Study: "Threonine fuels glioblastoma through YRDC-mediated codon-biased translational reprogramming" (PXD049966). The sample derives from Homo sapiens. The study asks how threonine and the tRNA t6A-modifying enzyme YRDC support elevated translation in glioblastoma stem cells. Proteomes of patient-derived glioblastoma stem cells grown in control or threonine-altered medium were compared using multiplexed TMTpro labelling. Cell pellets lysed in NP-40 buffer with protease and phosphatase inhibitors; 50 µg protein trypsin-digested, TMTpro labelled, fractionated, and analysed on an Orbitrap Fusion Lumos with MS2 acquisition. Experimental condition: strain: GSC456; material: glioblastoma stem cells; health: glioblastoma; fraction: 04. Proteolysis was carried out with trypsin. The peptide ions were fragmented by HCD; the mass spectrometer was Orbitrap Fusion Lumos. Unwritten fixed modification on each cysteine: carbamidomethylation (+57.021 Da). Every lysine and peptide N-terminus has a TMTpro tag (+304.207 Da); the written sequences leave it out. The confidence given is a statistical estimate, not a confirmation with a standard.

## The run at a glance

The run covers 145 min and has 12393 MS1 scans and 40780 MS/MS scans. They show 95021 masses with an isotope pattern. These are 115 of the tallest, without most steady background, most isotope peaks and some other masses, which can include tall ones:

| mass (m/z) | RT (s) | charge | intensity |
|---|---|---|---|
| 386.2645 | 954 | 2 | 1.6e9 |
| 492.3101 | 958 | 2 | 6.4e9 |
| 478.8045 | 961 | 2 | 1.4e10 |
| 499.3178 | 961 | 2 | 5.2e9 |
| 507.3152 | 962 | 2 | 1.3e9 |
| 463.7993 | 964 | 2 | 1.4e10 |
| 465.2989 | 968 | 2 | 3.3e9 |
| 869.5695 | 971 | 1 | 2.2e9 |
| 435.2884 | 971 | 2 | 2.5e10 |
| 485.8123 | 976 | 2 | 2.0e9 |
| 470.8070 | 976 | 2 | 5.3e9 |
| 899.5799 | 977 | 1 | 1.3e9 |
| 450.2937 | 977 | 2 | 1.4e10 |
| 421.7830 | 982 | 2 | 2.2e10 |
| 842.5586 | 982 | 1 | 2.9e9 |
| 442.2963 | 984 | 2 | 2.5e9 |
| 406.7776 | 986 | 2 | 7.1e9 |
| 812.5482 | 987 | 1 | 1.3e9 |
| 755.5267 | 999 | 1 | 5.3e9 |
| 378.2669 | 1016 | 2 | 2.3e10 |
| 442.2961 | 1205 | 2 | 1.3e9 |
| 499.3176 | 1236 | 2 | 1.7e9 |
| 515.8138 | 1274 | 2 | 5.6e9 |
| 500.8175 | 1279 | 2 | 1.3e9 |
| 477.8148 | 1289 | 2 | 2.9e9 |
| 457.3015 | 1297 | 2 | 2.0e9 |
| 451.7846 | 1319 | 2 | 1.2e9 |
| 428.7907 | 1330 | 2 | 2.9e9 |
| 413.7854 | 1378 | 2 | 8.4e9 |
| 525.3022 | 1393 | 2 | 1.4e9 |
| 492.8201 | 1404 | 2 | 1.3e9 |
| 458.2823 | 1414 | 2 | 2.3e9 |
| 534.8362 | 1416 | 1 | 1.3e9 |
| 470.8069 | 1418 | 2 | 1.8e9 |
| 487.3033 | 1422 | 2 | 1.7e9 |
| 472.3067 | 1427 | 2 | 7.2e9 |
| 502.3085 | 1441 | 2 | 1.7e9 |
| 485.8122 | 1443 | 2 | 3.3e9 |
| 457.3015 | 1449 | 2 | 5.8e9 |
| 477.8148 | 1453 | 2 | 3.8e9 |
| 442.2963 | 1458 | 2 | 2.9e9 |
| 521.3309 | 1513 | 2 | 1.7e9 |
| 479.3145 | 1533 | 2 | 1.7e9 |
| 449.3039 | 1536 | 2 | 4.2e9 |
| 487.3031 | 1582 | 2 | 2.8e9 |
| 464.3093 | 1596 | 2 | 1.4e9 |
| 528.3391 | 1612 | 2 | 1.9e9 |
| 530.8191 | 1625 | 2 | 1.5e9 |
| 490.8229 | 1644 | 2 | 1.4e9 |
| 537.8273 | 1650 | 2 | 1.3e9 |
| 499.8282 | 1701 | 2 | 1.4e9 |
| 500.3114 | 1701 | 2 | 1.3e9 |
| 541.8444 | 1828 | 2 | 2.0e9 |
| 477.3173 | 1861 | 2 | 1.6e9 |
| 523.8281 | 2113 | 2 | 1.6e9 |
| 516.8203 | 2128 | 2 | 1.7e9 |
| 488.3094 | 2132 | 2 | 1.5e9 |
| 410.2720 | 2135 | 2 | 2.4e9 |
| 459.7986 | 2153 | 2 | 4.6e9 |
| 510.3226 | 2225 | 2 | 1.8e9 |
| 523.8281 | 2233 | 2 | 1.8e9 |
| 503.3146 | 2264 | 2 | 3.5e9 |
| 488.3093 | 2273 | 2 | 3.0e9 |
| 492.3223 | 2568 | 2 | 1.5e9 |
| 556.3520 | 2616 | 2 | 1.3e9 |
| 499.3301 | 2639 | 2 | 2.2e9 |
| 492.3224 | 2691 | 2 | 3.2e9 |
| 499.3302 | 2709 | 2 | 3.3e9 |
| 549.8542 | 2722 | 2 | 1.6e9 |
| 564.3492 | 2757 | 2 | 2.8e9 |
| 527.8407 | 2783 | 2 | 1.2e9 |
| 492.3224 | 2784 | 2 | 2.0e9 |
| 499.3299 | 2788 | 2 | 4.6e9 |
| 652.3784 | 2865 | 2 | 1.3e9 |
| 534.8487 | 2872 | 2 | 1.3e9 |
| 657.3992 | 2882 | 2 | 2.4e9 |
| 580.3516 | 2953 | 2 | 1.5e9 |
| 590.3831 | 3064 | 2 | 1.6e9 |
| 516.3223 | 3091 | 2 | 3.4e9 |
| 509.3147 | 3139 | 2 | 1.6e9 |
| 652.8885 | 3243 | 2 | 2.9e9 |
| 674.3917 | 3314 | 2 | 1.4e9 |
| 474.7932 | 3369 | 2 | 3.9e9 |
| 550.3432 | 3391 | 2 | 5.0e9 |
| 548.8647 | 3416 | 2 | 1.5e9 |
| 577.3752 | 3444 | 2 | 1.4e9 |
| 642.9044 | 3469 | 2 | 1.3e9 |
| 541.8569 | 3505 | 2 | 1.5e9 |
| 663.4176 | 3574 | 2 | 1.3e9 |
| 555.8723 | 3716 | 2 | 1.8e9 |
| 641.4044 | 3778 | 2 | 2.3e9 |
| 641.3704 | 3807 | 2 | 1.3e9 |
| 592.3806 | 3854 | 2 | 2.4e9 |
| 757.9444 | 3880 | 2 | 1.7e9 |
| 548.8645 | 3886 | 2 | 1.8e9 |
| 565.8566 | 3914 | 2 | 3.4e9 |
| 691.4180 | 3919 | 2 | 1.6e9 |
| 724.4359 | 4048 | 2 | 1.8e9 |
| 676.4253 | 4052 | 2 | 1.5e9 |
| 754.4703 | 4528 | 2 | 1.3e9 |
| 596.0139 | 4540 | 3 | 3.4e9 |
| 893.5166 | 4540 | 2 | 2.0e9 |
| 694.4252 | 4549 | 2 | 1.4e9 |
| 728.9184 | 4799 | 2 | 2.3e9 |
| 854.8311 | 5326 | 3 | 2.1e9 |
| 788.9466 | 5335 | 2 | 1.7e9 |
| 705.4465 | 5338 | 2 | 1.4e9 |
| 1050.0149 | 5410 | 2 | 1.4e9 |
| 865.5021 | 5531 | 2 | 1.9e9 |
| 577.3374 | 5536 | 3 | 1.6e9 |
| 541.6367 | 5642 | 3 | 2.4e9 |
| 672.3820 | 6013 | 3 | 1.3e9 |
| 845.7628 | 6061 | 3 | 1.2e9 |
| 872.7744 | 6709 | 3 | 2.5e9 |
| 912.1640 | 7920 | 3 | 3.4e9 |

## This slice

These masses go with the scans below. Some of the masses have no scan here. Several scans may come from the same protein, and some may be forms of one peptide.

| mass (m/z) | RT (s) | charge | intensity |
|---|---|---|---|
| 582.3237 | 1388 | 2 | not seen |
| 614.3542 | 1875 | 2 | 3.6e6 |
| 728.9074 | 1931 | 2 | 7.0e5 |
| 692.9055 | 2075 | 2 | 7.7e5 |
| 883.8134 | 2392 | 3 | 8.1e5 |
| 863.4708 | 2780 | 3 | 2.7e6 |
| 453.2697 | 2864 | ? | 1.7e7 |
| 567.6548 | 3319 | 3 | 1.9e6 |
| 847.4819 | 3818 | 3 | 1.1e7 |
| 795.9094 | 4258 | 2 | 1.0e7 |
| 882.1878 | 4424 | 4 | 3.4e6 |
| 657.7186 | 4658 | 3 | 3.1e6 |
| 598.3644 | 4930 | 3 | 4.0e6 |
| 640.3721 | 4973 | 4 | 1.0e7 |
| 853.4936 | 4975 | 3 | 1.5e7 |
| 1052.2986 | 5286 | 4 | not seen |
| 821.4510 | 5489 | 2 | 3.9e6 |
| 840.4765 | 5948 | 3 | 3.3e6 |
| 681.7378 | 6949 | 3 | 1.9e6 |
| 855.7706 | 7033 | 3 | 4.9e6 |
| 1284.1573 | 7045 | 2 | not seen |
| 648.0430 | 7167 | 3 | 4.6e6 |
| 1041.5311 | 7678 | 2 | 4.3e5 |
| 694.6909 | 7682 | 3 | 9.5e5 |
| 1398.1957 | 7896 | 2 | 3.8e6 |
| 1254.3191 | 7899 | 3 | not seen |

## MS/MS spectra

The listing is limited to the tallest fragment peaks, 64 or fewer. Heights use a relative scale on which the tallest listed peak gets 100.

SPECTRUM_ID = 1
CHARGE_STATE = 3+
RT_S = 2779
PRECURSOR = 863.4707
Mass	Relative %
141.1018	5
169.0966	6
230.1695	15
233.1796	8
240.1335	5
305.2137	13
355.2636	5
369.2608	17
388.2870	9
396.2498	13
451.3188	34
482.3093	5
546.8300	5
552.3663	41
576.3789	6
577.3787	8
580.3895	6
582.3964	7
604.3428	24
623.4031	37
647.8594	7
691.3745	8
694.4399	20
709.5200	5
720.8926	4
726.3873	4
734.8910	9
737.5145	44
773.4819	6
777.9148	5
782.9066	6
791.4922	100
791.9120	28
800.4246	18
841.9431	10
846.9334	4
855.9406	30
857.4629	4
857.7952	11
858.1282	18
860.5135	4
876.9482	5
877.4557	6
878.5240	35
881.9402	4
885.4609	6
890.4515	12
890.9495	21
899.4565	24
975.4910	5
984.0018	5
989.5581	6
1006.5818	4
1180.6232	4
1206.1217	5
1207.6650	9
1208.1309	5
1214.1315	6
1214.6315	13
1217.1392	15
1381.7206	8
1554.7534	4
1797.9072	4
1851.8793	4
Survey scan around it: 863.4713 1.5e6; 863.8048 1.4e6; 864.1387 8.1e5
Proposed peptide: KPEEDSSSNQSPAATK
ID confidence: 99%
Protein: Reticulon-1 (RTN1, Q16799)
Ion assignments: internal-PA-CO (141.1018), internal-PA (169.0966), internal-PAA (240.1335), cleaved tag (305.2137), b_1²⁺ (369.2608), y_5²⁺ (396.2498), y_1 (451.3188), b_3²⁺ (482.3093), b_4²⁺ (546.8300), y_2 (552.3663), b_5²⁺ (604.3428), y_3 (623.4031), b_6²⁺ (647.8594), b_7²⁺ (691.3745), y_4 (694.4399), a_1 (709.5200), b_8²⁺ (734.8910), b_1 (737.5145), y_5-H2O (773.4819), b_9-H2O²⁺ (782.9066), y_5 (791.4922), b_9²⁺ (791.9120), b_10-H2O²⁺ (846.9334), b_10²⁺ (855.9406), parent-H2O³⁺ (857.4629), parent-NH3³⁺ (857.7952), parent-NH3³⁺ M+1 (858.1282), y_6-H2O (860.5135), y_6 (878.5240), b_11-H2O²⁺ (890.4515), b_11-NH3²⁺ (890.9495), b_11²⁺ (899.4565), y_7-NH3 (989.5581), y_7 (1006.5818), b_11 (1797.9072), y_15 (1851.8793)

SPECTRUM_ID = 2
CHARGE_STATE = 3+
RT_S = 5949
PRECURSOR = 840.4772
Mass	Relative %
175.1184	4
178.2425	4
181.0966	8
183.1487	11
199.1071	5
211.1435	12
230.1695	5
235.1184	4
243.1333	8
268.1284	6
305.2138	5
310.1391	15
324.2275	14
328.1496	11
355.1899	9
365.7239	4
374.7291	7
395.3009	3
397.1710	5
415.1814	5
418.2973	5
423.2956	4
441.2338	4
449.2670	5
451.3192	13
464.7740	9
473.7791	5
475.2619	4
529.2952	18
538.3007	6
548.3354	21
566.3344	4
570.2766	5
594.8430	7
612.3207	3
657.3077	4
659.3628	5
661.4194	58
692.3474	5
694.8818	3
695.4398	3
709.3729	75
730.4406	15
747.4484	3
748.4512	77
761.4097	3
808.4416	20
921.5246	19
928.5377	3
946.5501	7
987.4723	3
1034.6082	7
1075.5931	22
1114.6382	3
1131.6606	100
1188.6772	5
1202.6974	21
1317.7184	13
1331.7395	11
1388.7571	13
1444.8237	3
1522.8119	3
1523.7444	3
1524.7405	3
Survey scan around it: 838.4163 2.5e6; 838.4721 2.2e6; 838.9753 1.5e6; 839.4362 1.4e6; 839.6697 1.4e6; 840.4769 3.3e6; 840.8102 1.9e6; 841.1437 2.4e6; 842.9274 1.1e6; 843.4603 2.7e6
Proposed peptide: GSVISPTELEAPILVPHTAQR
ID confidence: 99%
Protein: Vacuolar protein sorting-associated protein 52 homolog (VPS52, Q8N1B4)
Ion assignments: y_1 (175.1184), internal-PT-H2O (181.0966), internal-PI-CO (183.1487), internal-PT (199.1071), internal-PI (211.1435), internal-PH (235.1184), internal-EL (243.1333), cleaved tag (305.2138), internal-PTE-H2O (310.1391), internal-PIL (324.2275), internal-PTE (328.1496), y_6²⁺ (355.1899), internal-SPTE (415.1814), internal-PILV (423.2956), internal-PTEL (441.2338), b_2 (449.2670), y_4 (475.2619), b_3 (548.3354), y_10²⁺ (566.3344), internal-PTELE (570.2766), y_5 (612.3207), b_4 (661.4194), y_6-NH3 (692.3474), y_6 (709.3729), b_5-H2O (730.4406), b_5 (748.4512), y_7 (808.4416), y_8 (921.5246), b_7-H2O (928.5377), b_7 (946.5501), y_9 (1034.6082), b_8 (1075.5931), y_10-NH3 (1114.6382), y_10 (1131.6606), b_9 (1188.6772), y_11 (1202.6974), b_10 (1317.7184), y_12 (1331.7395), b_11 (1388.7571), y_13 (1444.8237)

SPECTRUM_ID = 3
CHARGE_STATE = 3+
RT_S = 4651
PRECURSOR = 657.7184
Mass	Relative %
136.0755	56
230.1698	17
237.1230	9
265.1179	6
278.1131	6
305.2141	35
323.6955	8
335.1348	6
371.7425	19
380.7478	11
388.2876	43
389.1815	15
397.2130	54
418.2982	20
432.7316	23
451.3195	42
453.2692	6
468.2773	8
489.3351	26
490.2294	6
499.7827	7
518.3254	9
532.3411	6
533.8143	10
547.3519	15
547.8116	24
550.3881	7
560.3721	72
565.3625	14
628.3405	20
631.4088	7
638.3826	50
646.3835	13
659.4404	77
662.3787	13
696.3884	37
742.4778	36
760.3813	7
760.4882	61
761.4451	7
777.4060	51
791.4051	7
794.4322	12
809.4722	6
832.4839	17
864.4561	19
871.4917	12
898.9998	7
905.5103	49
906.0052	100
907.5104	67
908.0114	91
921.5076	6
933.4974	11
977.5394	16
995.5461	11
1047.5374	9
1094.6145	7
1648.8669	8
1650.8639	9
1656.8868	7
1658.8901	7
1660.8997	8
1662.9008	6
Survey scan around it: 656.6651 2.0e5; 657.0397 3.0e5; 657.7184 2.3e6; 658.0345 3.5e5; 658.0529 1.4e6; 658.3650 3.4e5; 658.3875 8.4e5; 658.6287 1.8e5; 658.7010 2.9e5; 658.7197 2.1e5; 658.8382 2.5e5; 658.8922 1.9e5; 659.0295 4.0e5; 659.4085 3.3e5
Proposed peptide: YIDITRPEEVK
ID confidence: 99%
Protein: Reticulon-1 (RTN1, Q16799)
Ion assignments: imm Y (136.0755), cleaved tag (305.2141), y_1 (451.3195), y_5²⁺ (453.2692), b_1 (468.2773), b_6²⁺ (533.8143), y_2 (550.3881), y_8²⁺ (638.3826), b_3 (696.3884), b_4 (809.4722)

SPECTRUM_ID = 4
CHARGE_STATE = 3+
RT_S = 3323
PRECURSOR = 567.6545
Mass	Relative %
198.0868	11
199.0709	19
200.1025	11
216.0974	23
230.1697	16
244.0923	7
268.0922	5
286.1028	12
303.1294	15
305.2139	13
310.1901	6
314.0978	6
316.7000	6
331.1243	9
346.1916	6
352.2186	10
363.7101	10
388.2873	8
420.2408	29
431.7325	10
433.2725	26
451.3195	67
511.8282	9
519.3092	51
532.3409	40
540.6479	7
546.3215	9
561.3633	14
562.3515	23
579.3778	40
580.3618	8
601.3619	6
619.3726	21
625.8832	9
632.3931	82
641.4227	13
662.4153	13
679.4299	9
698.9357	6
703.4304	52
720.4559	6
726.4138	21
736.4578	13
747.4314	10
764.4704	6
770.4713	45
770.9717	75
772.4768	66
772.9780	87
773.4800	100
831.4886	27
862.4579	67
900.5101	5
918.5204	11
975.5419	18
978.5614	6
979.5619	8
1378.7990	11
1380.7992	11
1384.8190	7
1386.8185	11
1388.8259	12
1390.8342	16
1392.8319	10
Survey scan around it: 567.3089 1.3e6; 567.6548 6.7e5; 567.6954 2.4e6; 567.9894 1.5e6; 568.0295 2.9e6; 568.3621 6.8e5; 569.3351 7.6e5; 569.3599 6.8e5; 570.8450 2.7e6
Proposed peptide: QVSQDLM[Oxidation]QK
ID confidence: 99%
Protein: FAST kinase domain-containing protein 5, mitochondrial (FASTKD5, Q7L8L6)
Ion assignments: cleaved tag (305.2139), internal-SQD (331.1243), y_3²⁺ (363.7101), b_1 (433.2725), y_1 (451.3195), b_2 (532.3409), parent-CH4SO³⁺ (546.3215), y_2-H2O (561.3633), y_2-NH3 (562.3515), y_2 (579.3778), b_3-H2O (601.3619), b_3 (619.3726), y_3-CH4SO (662.4153), y_3 (726.4138), b_4 (747.4314), b_5 (862.4579), b_6 (975.5419)

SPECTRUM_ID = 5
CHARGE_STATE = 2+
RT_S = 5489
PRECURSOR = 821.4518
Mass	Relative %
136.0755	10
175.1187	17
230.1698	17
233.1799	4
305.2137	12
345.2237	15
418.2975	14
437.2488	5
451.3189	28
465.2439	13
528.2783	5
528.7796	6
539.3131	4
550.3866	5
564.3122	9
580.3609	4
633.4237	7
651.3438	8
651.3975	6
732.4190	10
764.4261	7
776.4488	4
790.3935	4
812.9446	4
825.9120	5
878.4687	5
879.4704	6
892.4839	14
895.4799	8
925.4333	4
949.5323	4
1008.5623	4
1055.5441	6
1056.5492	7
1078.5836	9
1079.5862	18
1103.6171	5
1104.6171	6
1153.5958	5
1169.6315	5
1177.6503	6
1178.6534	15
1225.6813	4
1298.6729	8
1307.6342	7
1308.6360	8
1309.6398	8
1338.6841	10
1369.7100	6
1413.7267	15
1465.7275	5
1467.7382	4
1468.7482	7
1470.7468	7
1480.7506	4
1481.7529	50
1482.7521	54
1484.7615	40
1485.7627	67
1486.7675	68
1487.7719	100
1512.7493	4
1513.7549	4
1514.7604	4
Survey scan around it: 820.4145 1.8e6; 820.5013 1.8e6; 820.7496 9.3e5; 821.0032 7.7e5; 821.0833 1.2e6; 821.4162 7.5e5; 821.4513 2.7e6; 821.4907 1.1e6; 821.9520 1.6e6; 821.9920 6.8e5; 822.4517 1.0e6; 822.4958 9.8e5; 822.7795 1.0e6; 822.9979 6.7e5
Proposed peptide: CVSIQYLEAVR
ID confidence: 99%
Protein: Aminoacylase-1 (ACY1, Q03154)
Ion assignments: imm Y (136.0755), y_1 (175.1187), cleaved tag (305.2137), y_3 (345.2237), a_1 (437.2488), b_1 (465.2439), b_2 (564.3122), b_3 (651.3438), b_4 (764.4261), parent-NH3²⁺ (812.9446), y_7 (878.4687), b_5 (892.4839), b_6 (1055.5441), b_6 M+1 (1056.5492), y_9 (1078.5836), y_10 (1177.6503)

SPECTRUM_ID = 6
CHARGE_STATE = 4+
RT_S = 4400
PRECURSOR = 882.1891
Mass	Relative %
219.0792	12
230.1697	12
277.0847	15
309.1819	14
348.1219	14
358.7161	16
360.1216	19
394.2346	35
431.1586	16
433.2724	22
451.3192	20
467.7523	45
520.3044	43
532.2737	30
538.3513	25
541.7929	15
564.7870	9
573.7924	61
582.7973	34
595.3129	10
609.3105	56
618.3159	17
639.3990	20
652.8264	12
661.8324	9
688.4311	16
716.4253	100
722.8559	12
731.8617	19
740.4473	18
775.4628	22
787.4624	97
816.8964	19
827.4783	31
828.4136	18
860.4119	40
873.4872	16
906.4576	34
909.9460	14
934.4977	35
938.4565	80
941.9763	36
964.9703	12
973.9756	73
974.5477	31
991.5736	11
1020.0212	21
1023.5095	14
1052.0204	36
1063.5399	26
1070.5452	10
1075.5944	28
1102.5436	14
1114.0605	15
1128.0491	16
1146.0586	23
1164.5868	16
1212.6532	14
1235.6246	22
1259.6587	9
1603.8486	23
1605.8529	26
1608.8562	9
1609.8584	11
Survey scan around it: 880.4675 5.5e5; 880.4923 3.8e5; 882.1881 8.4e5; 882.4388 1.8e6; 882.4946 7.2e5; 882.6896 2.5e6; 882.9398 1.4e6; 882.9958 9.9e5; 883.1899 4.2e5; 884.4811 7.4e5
Proposed peptide: QSPVAM[Oxidation]ETASTGVAGVSSAM[Oxidation]DHTFSTTSK
ID confidence: 99%
Protein: Reticulon-1 (RTN1, Q16799)
Ion assignments: internal-AM[Oxidation] (219.0792), internal-M[Oxidation]E (277.0847), internal-AM[Oxidation]E (348.1219), b_1 (433.2724), y_1 (451.3192), b_2 (520.3044), y_2 (538.3513), y_3 (639.3990), a_4 (688.4311), b_4 (716.4253), y_4 (740.4473), b_5 (787.4624), y_12²⁺ (816.8964), y_5 (827.4783), y_13-CH4SO²⁺ (828.4136), y_13²⁺ (860.4119), y_15-CH4SO²⁺ (906.4576), y_14²⁺ (909.9460), b_6 (934.4977), y_15²⁺ (938.4565), y_16-CH4SO²⁺ (941.9763), y_16-H2O²⁺ (964.9703), y_16²⁺ (973.9756), y_6 (974.5477), y_18-CH4SO²⁺ (1020.0212), y_17²⁺ (1023.5095), y_18²⁺ (1052.0204), b_7 (1063.5399), y_19-CH4SO²⁺ (1070.5452), y_7 (1075.5944), y_19²⁺ (1102.5436), y_20-CH4SO²⁺ (1114.0605), y_20²⁺ (1146.0586), b_8 (1164.5868), y_8 (1212.6532), b_9 (1235.6246)

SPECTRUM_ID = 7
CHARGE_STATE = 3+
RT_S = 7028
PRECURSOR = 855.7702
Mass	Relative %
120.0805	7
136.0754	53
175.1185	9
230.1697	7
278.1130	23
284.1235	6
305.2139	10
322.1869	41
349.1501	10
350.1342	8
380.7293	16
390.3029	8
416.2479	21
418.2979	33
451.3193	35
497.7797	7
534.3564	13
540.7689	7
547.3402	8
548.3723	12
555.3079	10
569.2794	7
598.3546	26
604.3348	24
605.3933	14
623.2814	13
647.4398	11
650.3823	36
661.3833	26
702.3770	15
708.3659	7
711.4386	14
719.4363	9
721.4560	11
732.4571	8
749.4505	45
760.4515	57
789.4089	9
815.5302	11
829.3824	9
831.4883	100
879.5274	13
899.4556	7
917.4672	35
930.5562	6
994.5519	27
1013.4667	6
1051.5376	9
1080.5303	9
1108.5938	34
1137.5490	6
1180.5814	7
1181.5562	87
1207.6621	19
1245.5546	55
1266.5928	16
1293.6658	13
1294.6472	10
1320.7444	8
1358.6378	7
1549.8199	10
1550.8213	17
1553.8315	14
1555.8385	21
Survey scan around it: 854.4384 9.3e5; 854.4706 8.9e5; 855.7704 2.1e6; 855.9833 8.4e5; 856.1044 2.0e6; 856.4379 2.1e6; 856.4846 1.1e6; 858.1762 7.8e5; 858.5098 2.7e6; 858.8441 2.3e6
Proposed peptide: LEGGVAYNVIPATM[Oxidation]SASFDFR
ID confidence: 99%
Protein: Aminoacylase-1 (ACY1, Q03154)
Ion assignments: imm F (120.0805), imm Y (136.0754), y_1 (175.1185), internal-YN (278.1130), cleaved tag (305.2139), y_2 (322.1869), internal-AYN (349.1501), internal-SFD (350.1342), a_1 (390.3029), b_1 (418.2979), b_2 (547.3402), y_11²⁺ (623.2814), b_4 (661.3833), a_5 (732.4571), b_5 (760.4515), y_7 (829.3824), b_6 (831.4883), b_7 (994.5519), y_9-CH4SO (1013.4667), b_8 (1108.5938), y_11-CH4SO (1181.5562), b_9 (1207.6621), y_11 (1245.5546), y_12-CH4SO (1294.6472), b_10 (1320.7444), y_12 (1358.6378)
Likely also present: LLEITEGSEFLR (2+, m/z 855.98): y_6 (708.3659), y_9 (1051.5376), y_10 (1180.5814), y_11 (1293.6658)

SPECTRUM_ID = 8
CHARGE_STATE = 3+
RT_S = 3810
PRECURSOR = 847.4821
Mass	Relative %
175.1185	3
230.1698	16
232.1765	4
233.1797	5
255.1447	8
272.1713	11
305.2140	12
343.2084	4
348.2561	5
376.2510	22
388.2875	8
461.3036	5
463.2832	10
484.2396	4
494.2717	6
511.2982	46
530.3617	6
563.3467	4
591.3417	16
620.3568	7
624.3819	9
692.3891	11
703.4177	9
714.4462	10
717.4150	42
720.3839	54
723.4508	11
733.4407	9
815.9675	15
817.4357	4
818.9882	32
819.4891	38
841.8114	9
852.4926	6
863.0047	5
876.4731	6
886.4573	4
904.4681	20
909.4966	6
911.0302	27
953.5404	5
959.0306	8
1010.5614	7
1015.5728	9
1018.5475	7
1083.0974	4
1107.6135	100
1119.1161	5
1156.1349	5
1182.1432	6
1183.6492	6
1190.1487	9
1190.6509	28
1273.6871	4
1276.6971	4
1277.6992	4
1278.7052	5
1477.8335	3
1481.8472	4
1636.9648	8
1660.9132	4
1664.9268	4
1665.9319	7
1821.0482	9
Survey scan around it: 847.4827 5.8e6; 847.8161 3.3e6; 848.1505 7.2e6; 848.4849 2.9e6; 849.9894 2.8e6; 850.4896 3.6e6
Proposed peptide: ASQEPSPKPGTEVIPAAPR
ID confidence: 99%
Protein: FLYWCH family member 2 (FLYWCH2, Q96CP2)
Ion assignments: y_1 (175.1185), y_2-NH3 (255.1447), y_2 (272.1713), cleaved tag (305.2140), y_3 (343.2084), a_1 (348.2561), b_1 (376.2510), b_2 (463.2832), internal-PGTEV (484.2396), y_5-NH3 (494.2717), y_5 (511.2982), internal-PK (530.3617), a_3 (563.3467), b_3 (591.3417), y_6 (624.3819), a_4 (692.3891), internal-PSPK (714.4462), b_8²⁺ (717.4150), b_4 (720.3839), y_7 (723.4508), b_5 (817.4357), y_13²⁺ (818.9882), y_13²⁺ M+1 (819.4891), parent-NH3³⁺ (841.8114), y_8 (852.4926), a_6 (876.4731), b_6-H2O (886.4573), b_6 (904.4681), b_12²⁺ (909.4966), y_15²⁺ (911.0302), y_9 (953.5404), b_13²⁺ (959.0306), y_10 (1010.5614), b_14²⁺ (1015.5728), y_18²⁺ (1083.0974), y_11 (1107.6135), y_13 (1636.9648), y_15 (1821.0482)

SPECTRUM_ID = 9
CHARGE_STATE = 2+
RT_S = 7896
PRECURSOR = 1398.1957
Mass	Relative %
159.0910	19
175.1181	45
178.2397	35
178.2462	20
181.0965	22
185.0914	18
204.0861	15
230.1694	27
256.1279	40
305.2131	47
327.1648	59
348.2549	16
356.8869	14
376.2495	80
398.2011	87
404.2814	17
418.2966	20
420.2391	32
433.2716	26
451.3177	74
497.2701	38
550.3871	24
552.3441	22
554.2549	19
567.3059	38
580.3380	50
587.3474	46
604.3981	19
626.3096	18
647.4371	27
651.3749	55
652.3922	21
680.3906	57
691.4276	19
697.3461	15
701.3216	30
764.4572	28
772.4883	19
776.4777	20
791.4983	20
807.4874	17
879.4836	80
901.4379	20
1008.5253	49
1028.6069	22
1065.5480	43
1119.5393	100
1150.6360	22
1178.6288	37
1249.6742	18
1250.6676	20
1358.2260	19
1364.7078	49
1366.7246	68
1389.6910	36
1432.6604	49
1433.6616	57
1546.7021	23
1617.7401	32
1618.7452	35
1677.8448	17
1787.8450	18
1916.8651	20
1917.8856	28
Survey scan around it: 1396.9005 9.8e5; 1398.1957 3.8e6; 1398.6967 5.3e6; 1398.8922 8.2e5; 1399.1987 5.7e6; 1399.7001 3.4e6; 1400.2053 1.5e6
Proposed peptide: AGFALDEGIANPTDAFTVFYSER
ID confidence: 99%
Protein: Aminoacylase-1 (ACY1, Q03154)
Ion assignments: y_1 (175.1181), cleaved tag (305.2131), a_1 (348.2549), b_1 (376.2495), b_2 (433.2716), a_3 (552.3441), y_4 (554.2549), b_3 (580.3380), b_4 (651.3749), y_5 (701.3216), b_5 (764.4572), b_6 (879.4836), y_7 (901.4379), b_7 (1008.5253), b_8 (1065.5480), y_9 (1119.5393), a_9 (1150.6360), b_9 (1178.6288), b_10 (1249.6742), b_10 M+1 (1250.6676), y_12 (1432.6604), y_12 M+1 (1433.6616), y_13 (1546.7021), y_14 (1617.7401), y_14 M+1 (1618.7452), y_16 (1787.8450)

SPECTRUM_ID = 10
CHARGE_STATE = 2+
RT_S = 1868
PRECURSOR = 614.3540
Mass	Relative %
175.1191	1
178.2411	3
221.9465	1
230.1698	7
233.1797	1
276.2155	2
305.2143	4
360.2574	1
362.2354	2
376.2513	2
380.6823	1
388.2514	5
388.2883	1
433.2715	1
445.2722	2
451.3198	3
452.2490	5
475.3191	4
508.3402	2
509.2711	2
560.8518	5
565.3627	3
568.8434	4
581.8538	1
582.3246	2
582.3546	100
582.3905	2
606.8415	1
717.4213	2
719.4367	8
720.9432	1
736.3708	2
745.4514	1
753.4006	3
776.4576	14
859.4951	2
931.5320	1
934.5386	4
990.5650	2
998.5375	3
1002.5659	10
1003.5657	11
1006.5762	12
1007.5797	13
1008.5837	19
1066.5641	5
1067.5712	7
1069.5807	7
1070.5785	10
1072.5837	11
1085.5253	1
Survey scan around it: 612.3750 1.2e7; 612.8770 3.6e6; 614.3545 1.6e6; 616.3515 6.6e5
Proposed peptide: M[Oxidation]GPGGGK
ID confidence: 90%
Protein: Zinc finger SWIM domain-containing protein 8 (ZSWIM8, A7E2V4)
Ion assignments: cleaved tag (305.2143), b_2-CH4SO (445.2722), y_1 (451.3198), b_1 (452.2490), y_2 (508.3402), b_2 (509.2711), y_3 (565.3627), parent-CH4SO²⁺ (582.3546), y_5 (719.4367), y_6 (776.4576)

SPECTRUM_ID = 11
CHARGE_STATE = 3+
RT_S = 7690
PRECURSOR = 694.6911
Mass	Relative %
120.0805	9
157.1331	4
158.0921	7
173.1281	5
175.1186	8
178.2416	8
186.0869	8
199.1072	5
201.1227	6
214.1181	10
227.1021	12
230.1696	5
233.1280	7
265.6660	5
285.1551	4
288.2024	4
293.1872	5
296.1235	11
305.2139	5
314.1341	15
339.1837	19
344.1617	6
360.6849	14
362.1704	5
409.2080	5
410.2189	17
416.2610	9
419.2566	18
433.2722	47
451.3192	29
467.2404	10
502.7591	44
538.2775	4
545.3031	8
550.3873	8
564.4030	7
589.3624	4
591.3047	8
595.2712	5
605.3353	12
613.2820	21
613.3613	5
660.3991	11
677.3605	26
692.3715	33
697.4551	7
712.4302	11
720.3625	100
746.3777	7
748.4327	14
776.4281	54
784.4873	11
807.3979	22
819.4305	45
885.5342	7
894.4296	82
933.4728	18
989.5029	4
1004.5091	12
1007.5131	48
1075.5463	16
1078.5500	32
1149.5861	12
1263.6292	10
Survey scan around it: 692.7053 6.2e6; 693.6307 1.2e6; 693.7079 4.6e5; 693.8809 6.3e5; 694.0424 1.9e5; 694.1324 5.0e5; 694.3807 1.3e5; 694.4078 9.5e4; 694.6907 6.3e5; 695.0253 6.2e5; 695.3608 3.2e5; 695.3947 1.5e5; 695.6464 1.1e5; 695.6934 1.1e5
Proposed peptide: NWDVNAALSDFEQLR
ID confidence: 99%
Protein: OTU domain-containing protein 7B (OTUD7B, Q6GQQ9)
Ion assignments: imm F (120.0805), y_1-NH3 (158.0921), internal-LS-CO (173.1281), y_1 (175.1186), internal-NA (186.0869), internal-LS (201.1227), internal-VN (214.1181), internal-VNA (285.1551), y_2 (288.2024), cleaved tag (305.2139), y_3 (416.2610), b_1 (419.2566), y_4 (545.3031), b_2 (605.3353), y_5 (692.3715), b_3 (720.3625), y_6 (807.3979), b_4 (819.4305), y_7 (894.4296), b_5 (933.4728), y_8-H2O (989.5029), b_6 (1004.5091), y_8 (1007.5131), b_7 (1075.5463), y_9 (1078.5500), y_10 (1149.5861), y_11 (1263.6292)

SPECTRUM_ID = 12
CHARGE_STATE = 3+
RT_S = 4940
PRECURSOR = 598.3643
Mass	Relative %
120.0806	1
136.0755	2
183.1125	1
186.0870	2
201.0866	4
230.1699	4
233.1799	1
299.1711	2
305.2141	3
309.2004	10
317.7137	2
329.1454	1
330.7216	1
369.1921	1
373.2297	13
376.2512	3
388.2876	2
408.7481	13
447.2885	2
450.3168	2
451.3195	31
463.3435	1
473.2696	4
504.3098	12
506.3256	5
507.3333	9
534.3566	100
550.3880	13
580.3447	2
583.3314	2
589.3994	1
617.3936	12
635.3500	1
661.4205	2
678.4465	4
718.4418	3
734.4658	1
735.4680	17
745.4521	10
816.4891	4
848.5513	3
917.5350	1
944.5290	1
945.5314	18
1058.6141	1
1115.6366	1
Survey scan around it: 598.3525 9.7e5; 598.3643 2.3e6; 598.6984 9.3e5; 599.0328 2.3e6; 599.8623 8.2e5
Proposed peptide: AAGLQAEIGQVK
ID confidence: 99%
Protein: ELKS/Rab6-interacting/CAST family member 1 (ERC1, Q8IUD2)
Ion assignments: internal-GQ (186.0870), internal-AE (201.0866), internal-GLQ (299.1711), cleaved tag (305.2141), internal-QAE (329.1454), b_1 (376.2512), b_2 (447.2885), y_1 (451.3195), b_3 (504.3098), y_2 (550.3880), a_4 (589.3994), b_4 (617.3936), y_3-NH3 (661.4205), y_3 (678.4465), y_4-NH3 (718.4418), y_4 (735.4680), b_5 (745.4521), b_6 (816.4891), y_5 (848.5513), a_7 (917.5350), b_7 (945.5314), b_8 (1058.6141), b_9 (1115.6366)

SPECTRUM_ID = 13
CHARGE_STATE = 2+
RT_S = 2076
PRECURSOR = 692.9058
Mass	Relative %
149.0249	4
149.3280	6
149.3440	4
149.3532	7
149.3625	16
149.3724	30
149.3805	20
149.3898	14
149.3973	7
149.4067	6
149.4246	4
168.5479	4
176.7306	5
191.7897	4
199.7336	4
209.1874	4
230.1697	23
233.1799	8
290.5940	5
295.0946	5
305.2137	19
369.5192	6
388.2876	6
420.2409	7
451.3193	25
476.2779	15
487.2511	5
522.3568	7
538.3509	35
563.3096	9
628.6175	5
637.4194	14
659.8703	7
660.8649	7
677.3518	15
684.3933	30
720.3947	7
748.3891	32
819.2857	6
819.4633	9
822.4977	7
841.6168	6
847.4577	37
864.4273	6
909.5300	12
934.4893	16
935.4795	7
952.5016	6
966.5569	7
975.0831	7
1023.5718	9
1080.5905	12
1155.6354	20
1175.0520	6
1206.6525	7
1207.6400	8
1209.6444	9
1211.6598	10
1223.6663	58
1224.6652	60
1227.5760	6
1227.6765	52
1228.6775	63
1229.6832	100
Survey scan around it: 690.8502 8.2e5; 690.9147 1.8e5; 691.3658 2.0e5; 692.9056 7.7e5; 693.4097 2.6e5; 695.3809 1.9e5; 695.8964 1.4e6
Proposed peptide: GNSNAVSK
ID confidence: 99%
Protein: Armadillo repeat-containing X-linked protein 4 (ARMCX4, Q5H9R4)
Ion assignments: cleaved tag (305.2137), y_1 (451.3193), b_2 (476.2779), y_2 (538.3509), b_3 (563.3096), y_3 (637.4194), b_4 (677.3518), parent-NH3²⁺ (684.3933), a_5 (720.3947), b_5 (748.3891), a_6 (819.4633), y_5 (822.4977), b_6 (847.4577), y_6 (909.5300), b_7 (934.4893), y_7 (1023.5718)

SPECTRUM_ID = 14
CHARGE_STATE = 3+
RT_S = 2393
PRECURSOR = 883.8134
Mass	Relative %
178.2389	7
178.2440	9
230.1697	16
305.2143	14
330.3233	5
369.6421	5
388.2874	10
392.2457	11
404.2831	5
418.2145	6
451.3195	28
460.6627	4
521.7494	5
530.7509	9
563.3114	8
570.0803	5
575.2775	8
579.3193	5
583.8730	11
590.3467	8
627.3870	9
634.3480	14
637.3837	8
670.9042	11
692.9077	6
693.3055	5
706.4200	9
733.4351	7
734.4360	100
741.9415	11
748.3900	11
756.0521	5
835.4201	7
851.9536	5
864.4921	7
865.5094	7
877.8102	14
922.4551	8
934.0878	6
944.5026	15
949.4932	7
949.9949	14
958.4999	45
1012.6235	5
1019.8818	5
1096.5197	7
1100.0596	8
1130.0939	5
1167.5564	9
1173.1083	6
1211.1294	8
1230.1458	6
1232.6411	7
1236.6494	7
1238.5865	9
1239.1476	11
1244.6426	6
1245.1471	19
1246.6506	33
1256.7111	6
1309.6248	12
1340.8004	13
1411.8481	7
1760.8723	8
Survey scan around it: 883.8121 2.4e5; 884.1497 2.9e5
Proposed peptide: SGNANSSSSAAASSKPGEK
ID confidence: 99%
Protein: Transcription factor SOX-4 (SOX4, Q06945)
Ion assignments: cleaved tag (305.2143), b_1 (392.2457), y_1 (451.3195), b_3 (563.3114), y_5²⁺ (583.8730), y_6²⁺ (627.3870), b_4 (634.3480), y_3 (637.3837), y_7²⁺ (670.9042), y_8²⁺ (706.4200), y_9-NH3²⁺ (733.4351), y_4 (734.4360), y_9²⁺ (741.9415), b_5 (748.3900), b_6 (835.4201), y_12²⁺ (864.4921), parent-H2O³⁺ (877.8102), b_7 (922.4551), b_15-H2O²⁺ (949.4932), b_15-NH3²⁺ (949.9949), b_15²⁺ (958.4999), b_9 (1096.5197), b_18²⁺ (1100.0596), b_10 (1167.5564), b_11 (1238.5865), b_12 (1309.6248), y_7 (1340.8004), y_8 (1411.8481)

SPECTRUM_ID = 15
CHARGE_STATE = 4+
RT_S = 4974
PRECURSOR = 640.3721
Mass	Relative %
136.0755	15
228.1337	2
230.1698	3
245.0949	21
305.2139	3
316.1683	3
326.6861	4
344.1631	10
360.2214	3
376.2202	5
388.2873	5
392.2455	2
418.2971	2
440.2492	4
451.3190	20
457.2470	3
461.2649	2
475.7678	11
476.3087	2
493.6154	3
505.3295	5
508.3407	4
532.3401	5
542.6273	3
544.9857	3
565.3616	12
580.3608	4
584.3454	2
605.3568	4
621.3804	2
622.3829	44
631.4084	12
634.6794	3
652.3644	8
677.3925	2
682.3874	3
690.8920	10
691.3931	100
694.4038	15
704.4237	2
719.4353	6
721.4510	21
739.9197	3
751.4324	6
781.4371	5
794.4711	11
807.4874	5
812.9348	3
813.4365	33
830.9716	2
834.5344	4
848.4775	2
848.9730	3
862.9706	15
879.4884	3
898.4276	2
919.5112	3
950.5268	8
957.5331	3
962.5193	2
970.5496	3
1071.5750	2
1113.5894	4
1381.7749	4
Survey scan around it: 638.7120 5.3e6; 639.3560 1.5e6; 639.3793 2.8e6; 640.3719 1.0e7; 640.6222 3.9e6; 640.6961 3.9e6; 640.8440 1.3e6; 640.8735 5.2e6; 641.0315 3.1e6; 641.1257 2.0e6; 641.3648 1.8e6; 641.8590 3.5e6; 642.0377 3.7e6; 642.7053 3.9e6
Proposed peptide: VKDSEDVPM[Oxidation]VLVGNK
ID confidence: 99%
Protein: GTPase KRas (KRAS, P01116)
Ion assignments: internal-PM[Oxidation] (245.0949), cleaved tag (305.2139), internal-VPM[Oxidation] (344.1631), y_1 (451.3190), internal-PM[Oxidation]VL (457.2470), b_3²⁺ (476.3087), y_2 (565.3616), b_5²⁺ (584.3454), y_3-NH3 (605.3568), y_3 (622.3829), b_7-H2O²⁺ (682.3874), b_7²⁺ (691.3931), y_4-NH3 (704.4237), y_4 (721.4510), b_8²⁺ (739.9197), b_9²⁺ (813.4365), y_5 (834.5344), b_10²⁺ (862.9706), b_11²⁺ (919.5112), b_7 (1381.7749)

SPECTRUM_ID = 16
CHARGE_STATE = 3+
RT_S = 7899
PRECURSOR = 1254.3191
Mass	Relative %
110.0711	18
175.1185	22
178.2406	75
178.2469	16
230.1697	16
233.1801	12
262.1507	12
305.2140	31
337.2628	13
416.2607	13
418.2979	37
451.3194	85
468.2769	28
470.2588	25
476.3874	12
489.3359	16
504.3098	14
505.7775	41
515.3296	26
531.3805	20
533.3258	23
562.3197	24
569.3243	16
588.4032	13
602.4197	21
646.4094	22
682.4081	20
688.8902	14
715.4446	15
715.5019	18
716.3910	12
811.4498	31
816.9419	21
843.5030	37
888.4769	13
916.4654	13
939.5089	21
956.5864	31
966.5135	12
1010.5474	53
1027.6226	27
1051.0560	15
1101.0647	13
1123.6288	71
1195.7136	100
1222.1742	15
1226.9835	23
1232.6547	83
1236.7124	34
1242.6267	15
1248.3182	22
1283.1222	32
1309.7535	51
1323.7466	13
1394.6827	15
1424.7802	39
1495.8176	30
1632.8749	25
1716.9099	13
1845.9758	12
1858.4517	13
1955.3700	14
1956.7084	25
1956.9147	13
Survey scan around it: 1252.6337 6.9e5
Proposed peptide: none found

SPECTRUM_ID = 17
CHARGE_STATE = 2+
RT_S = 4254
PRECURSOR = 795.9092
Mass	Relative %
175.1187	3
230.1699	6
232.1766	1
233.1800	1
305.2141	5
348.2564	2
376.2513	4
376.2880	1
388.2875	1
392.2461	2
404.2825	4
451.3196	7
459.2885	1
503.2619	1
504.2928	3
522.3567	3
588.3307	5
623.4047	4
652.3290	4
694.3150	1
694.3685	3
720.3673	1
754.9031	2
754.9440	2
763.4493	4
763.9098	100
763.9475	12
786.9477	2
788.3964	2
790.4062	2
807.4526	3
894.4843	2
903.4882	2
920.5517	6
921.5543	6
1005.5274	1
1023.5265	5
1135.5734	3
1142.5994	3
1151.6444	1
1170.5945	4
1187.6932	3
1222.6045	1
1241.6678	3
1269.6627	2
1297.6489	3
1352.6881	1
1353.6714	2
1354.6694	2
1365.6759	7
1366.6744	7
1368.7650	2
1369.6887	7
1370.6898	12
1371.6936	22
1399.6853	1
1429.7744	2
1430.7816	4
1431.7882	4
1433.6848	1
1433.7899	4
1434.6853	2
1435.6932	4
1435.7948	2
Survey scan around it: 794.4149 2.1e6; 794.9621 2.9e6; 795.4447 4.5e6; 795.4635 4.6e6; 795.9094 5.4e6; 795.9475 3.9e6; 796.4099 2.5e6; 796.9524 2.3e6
Proposed peptide: SSTNLSEFVM[Oxidation]R
ID confidence: 90%
Protein: FAST kinase domain-containing protein 5, mitochondrial (FASTKD5, Q7L8L6)
Ion assignments: y_1 (175.1187), cleaved tag (305.2141), b_1 (392.2461), y_4-CH4SO (504.2928), b_4 (694.3685), y_6-CH4SO (720.3673), parent-CH4SO²⁺ (763.9098), b_5 (807.4526), b_6 (894.4843), b_7 (1023.5265), y_10-CH4SO (1135.5734), a_8 (1142.5994), b_8 (1170.5945), a_9 (1241.6678), b_9 (1269.6627)

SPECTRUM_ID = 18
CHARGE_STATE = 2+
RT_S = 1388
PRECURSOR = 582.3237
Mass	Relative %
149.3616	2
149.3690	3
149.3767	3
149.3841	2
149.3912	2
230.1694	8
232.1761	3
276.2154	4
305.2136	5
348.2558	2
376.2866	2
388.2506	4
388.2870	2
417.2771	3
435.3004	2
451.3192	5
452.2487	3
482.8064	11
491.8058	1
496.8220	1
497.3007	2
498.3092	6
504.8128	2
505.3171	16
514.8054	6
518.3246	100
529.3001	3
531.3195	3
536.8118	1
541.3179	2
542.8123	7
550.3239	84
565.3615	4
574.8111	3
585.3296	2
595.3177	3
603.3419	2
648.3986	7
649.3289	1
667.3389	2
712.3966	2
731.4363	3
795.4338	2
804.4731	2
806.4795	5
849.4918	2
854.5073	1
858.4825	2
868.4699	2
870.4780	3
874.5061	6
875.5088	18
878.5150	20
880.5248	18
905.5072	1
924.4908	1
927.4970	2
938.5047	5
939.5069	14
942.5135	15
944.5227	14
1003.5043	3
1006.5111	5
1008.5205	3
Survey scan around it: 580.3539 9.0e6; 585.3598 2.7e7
Proposed peptide: unassigned

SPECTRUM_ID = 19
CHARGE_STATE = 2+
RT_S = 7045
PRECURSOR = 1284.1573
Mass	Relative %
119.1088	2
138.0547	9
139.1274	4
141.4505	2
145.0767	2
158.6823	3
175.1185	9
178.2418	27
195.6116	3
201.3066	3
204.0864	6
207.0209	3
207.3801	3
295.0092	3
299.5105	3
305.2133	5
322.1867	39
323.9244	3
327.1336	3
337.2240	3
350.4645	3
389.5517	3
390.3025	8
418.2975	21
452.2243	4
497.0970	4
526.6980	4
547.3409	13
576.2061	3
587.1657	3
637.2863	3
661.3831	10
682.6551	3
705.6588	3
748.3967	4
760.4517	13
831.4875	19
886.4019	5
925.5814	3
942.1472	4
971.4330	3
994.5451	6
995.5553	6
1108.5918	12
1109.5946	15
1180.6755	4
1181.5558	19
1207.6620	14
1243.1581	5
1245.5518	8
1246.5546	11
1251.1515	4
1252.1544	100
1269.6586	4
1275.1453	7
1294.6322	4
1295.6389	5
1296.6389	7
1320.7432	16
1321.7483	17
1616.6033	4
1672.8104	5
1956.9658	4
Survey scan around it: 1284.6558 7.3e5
Proposed peptide: LEGGVAYNVIPATM[Oxidation]SASFDFR at M+2
ID confidence: 98%
Protein: Aminoacylase-1 (ACY1, Q03154)
Ion assignments: y_1 (175.1185), cleaved tag (305.2133), y_2 (322.1867), a_1 (390.3025), b_1 (418.2975), b_2 (547.3409), b_4 (661.3831), b_5 (760.4517), b_6 (831.4875), b_7 (994.5451), b_7 M+1 (995.5553), b_8 (1108.5918), b_8 M+1 (1109.5946), y_11-CH4SO (1181.5558), b_9 (1207.6620), y_11 (1245.5518), y_11 M+1 (1246.5546), parent-CH4SO²⁺ (1251.1515), y_12-CH4SO (1294.6322), y_12-CH4SO M+1 (1295.6389), y_12-CH4SO M+2 (1296.6389), b_10 (1320.7432), b_10 M+1 (1321.7483)

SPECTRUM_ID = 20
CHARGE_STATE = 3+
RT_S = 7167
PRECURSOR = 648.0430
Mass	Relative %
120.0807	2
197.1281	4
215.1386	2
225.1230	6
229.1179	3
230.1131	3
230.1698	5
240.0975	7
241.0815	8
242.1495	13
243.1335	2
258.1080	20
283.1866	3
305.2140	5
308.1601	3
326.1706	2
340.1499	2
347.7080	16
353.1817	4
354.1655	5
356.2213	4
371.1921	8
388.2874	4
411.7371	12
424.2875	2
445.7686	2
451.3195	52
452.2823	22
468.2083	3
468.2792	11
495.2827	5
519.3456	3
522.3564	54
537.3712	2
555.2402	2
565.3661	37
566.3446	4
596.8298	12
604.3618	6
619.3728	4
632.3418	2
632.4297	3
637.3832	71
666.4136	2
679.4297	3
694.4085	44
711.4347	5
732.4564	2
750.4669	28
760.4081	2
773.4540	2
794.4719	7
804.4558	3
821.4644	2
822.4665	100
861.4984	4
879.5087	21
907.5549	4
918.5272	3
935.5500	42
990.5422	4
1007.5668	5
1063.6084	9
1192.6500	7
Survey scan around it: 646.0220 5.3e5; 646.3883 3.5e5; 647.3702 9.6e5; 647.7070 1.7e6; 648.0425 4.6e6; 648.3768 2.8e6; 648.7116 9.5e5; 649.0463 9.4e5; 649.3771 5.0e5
Proposed peptide: FLEQLQELDAK
ID confidence: 99%
Protein: Vacuolar protein sorting-associated protein 52 homolog (VPS52, Q8N1B4)
Ion assignments: imm F (120.0807), internal-LE-CO (215.1386), internal-LE-H2O (225.1230), internal-LD (229.1179), internal-EQ-CO (230.1131), internal-EQ-H2O (240.0975), internal-QL (242.1495), internal-LE (243.1335), internal-EQ (258.1080), cleaved tag (305.2140), internal-LEQ-H2O (353.1817), internal-LEQ (371.1921), a_1 (424.2875), y_1 (451.3195), b_1 (452.2823), y_6-H2O²⁺ (495.2827), y_2 (522.3564), a_2 (537.3712), b_2 (565.3661), y_3-H2O (619.3728), y_3 (637.3832), a_3 (666.4136), b_3 (694.4085), y_4-H2O (732.4564), y_4 (750.4669), a_4 (794.4719), b_4-H2O (804.4558), b_4 (822.4665), y_5-H2O (861.4984), y_5 (879.5087), a_5 (907.5549), b_5-NH3 (918.5272), b_5 (935.5500), y_6-NH3 (990.5422), y_6 (1007.5668), b_6 (1063.6084), b_7 (1192.6500)

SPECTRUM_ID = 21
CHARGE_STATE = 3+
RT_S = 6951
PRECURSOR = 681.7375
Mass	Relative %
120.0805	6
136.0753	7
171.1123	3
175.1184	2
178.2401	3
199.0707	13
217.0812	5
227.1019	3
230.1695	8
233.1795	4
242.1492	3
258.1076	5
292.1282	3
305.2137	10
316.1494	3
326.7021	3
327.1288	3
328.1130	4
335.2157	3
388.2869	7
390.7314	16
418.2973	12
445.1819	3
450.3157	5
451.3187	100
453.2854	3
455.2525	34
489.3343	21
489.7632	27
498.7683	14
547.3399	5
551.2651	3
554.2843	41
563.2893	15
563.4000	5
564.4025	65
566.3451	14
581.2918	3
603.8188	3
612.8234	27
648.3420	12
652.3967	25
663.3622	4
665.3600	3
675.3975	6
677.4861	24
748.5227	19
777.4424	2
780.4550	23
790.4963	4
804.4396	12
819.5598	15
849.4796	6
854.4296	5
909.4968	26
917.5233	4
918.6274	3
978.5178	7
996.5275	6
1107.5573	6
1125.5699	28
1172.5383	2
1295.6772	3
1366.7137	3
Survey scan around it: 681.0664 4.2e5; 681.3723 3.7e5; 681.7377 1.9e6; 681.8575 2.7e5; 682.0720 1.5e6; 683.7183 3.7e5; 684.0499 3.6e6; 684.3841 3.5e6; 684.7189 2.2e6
Proposed peptide: LAYQESEVAALLK
ID confidence: 99%
Protein: Zinc finger SWIM domain-containing protein 8 (ZSWIM8, A7E2V4)
Ion assignments: imm Y (136.0753), internal-VA (171.1123), internal-ES-H2O (199.0707), internal-ES (217.0812), internal-VAA (242.1492), internal-QE (258.1076), internal-YQ (292.1282), cleaved tag (305.2137), internal-SEV (316.1494), b_1 (418.2973), y_1 (451.3187), b_2 (489.3343), y_2 (564.4025), b_3 (652.3967), y_3 (677.4861), y_4 (748.5227), b_4 (780.4550), y_5 (819.5598), b_5 (909.4968), y_6 (918.6274), b_6-H2O (978.5178), b_6 (996.5275), b_7-H2O (1107.5573), b_7 (1125.5699), b_9 (1295.6772), b_10 (1366.7137)

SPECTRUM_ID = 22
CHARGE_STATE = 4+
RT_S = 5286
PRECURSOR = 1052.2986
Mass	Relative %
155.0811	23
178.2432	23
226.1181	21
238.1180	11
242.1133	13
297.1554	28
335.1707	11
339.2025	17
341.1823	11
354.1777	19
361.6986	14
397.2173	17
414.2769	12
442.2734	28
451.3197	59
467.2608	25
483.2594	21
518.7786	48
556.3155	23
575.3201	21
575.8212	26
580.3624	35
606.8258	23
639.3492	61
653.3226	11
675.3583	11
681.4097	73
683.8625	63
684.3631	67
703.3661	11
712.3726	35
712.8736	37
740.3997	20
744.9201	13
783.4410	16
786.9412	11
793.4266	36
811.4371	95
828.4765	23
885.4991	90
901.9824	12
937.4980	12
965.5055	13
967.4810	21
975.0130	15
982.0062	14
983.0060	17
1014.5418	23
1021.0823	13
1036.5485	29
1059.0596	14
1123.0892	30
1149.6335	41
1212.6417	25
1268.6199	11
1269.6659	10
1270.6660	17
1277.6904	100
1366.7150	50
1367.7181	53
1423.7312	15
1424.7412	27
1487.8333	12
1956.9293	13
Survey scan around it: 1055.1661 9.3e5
Proposed peptide: HGGPSAPGALQPLTSGSAGPAQPGSVAGAGPGPTEGFTEK
ID confidence: 99%
Protein: Zinc finger SWIM domain-containing protein 8 (ZSWIM8, A7E2V4)
Ion assignments: internal-GP (155.0811), internal-QP (226.1181), internal-GPS (242.1133), internal-PAQ (297.1554), internal-LQP (339.2025), internal-PGSV (341.1823), internal-GPAQ (354.1777), b_5-H2O²⁺ (361.6986), b_6-H2O²⁺ (397.2173), a_1 (414.2769), b_1 (442.2734), y_1 (451.3197), internal-PGALQ (467.2608), b_8²⁺ (483.2594), b_9²⁺ (518.7786), b_3 (556.3155), b_10²⁺ (575.3201), b_10²⁺ M+1 (575.8212), y_2 (580.3624), y_8²⁺ (606.8258), b_11²⁺ (639.3492), y_3 (681.4097), y_10²⁺ (683.8625), y_10²⁺ M+1 (684.3631), y_11-H2O²⁺ (703.3661), y_11²⁺ (712.3726), y_11²⁺ M+1 (712.8736), b_5 (740.3997), a_6 (783.4410), b_6-H2O (793.4266), b_6 (811.4371), y_4 (828.4765), y_5 (885.4991), b_18-NH3²⁺ (937.4980), b_8 (965.5055), y_18²⁺ (982.0062), y_6 (1014.5418), b_9 (1036.5485), b_10 (1149.6335), y_8 (1212.6417), y_9 (1269.6659), b_11 (1277.6904), y_10 (1366.7150), y_10 M+1 (1367.7181), y_11 (1423.7312), b_13 (1487.8333)

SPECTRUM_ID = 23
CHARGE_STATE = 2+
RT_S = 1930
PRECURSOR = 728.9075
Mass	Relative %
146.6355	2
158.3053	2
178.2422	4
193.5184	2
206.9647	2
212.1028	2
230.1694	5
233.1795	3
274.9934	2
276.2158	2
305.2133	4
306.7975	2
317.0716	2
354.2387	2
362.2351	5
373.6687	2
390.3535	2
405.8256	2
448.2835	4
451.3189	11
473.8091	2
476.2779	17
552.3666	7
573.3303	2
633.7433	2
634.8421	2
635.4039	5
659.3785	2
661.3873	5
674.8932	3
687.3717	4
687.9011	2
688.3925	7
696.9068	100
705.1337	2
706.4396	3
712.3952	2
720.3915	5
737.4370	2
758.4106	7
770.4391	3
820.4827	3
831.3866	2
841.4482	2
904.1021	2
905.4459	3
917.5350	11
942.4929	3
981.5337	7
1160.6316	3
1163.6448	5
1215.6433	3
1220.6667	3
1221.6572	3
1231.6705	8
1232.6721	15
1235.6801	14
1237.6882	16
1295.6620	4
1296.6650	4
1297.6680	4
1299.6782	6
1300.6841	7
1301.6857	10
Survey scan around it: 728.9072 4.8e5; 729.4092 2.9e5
Proposed peptide: GNPNAM[Oxidation]TK
ID confidence: 99%
Protein: Armadillo repeat-containing X-linked protein 4 (ARMCX4, Q5H9R4)
Ion assignments: cleaved tag (305.2133), b_1 (362.2351), a_2 (448.2835), y_1 (451.3189), b_2 (476.2779), y_2 (552.3666), b_3 (573.3303), y_3-CH4SO (635.4039), a_4 (659.3785), b_4 (687.3717), parent-CH4SO²⁺ (696.9068), y_4-CH4SO (706.4396), parent-NH3²⁺ (720.3915), b_5 (758.4106), y_4 (770.4391), y_5-CH4SO (820.4827), b_6-CH4SO (841.4482), b_6 (905.4459), y_6-CH4SO (917.5350), b_7-CH4SO (942.4929), y_6 (981.5337)

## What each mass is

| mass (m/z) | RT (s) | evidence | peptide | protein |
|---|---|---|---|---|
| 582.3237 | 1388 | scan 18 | unlabelled | - |
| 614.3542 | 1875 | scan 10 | M[Oxidation]GPGGGK | ZSWIM8 |
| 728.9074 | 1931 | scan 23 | GNPNAM[Oxidation]TK | ARMCX4 |
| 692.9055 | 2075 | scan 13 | GNSNAVSK | ARMCX4 |
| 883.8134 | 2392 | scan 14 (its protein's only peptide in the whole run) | SGNANSSSSAAASSKPGEK | SOX4 (rests on one peptide) |
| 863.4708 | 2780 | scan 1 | KPEEDSSSNQSPAATK | RTN1 |
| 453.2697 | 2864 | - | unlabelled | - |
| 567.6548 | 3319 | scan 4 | QVSQDLM[Oxidation]QK | FASTKD5 |
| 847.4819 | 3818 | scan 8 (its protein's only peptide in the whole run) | ASQEPSPKPGTEVIPAAPR | FLYWCH2 (rests on one peptide) |
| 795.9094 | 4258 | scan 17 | SSTNLSEFVM[Oxidation]R | FASTKD5 |
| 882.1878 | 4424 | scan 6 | QSPVAM[Oxidation]ETASTGVAGVSSAM[Oxidation]DHTFSTTSK | RTN1 |
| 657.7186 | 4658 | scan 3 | YIDITRPEEVK | RTN1 |
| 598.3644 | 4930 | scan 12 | AAGLQAEIGQVK | ERC1 |
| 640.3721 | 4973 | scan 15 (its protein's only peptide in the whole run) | VKDSEDVPM[Oxidation]VLVGNK | KRAS (rests on one peptide) |
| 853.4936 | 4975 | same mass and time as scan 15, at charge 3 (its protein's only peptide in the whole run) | VKDSEDVPM[Oxidation]VLVGNK | KRAS (rests on one peptide) |
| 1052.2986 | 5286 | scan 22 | HGGPSAPGALQPLTSGSAGPAQPGSVAGAGPGPTEGFTEK | ZSWIM8 |
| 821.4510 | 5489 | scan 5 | CVSIQYLEAVR | ACY1 |
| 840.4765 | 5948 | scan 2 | GSVISPTELEAPILVPHTAQR | VPS52 |
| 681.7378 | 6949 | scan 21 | LAYQESEVAALLK | ZSWIM8 |
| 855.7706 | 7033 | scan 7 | LEGGVAYNVIPATM[Oxidation]SASFDFR | ACY1 |
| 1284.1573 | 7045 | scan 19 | LEGGVAYNVIPATM[Oxidation]SASFDFR at M+2 | ACY1 |
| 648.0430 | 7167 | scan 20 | FLEQLQELDAK | VPS52 |
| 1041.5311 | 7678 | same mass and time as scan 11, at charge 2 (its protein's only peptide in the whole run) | NWDVNAALSDFEQLR | OTUD7B (rests on one peptide) |
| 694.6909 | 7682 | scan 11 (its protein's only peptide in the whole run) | NWDVNAALSDFEQLR | OTUD7B (rests on one peptide) |
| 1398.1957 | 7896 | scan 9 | AGFALDEGIANPTDAFTVFYSER | ACY1 |
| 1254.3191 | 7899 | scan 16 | unlabelled | - |

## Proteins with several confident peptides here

- Scans 1, 3 and 6: 3 peptides of Reticulon-1 (RTN1, Q16799). These scans cover residues 70-98, 196-206 and 553-568 of its 776 residues.
- Scans 2 and 20: 2 peptides of Vacuolar protein sorting-associated protein 52 homolog (VPS52, Q8N1B4). These scans cover residues 195-205 and 351-371 of its 723 residues.
- Scans 4 and 17: 2 peptides of FAST kinase domain-containing protein 5, mitochondrial (FASTKD5, Q7L8L6). These scans cover residues 293-301 and 328-338 of its 764 residues.
- Scans 5, 7, 9 and 19: 3 peptides of Aminoacylase-1 (ACY1, Q03154). These scans cover residues 116-126, 169-191 and 256-276 of its 408 residues.
- Scans 10, 21 and 22: 3 peptides of Zinc finger SWIM domain-containing protein 8 (ZSWIM8, A7E2V4). These scans cover residues 578-584, 878-890 and 1044-1083 of its 1837 residues.
- Scans 13 and 23: 2 peptides of Armadillo repeat-containing X-linked protein 4 (ARMCX4, Q5H9R4). These scans cover residues 422-429 and 690-697 of its 2290 residues.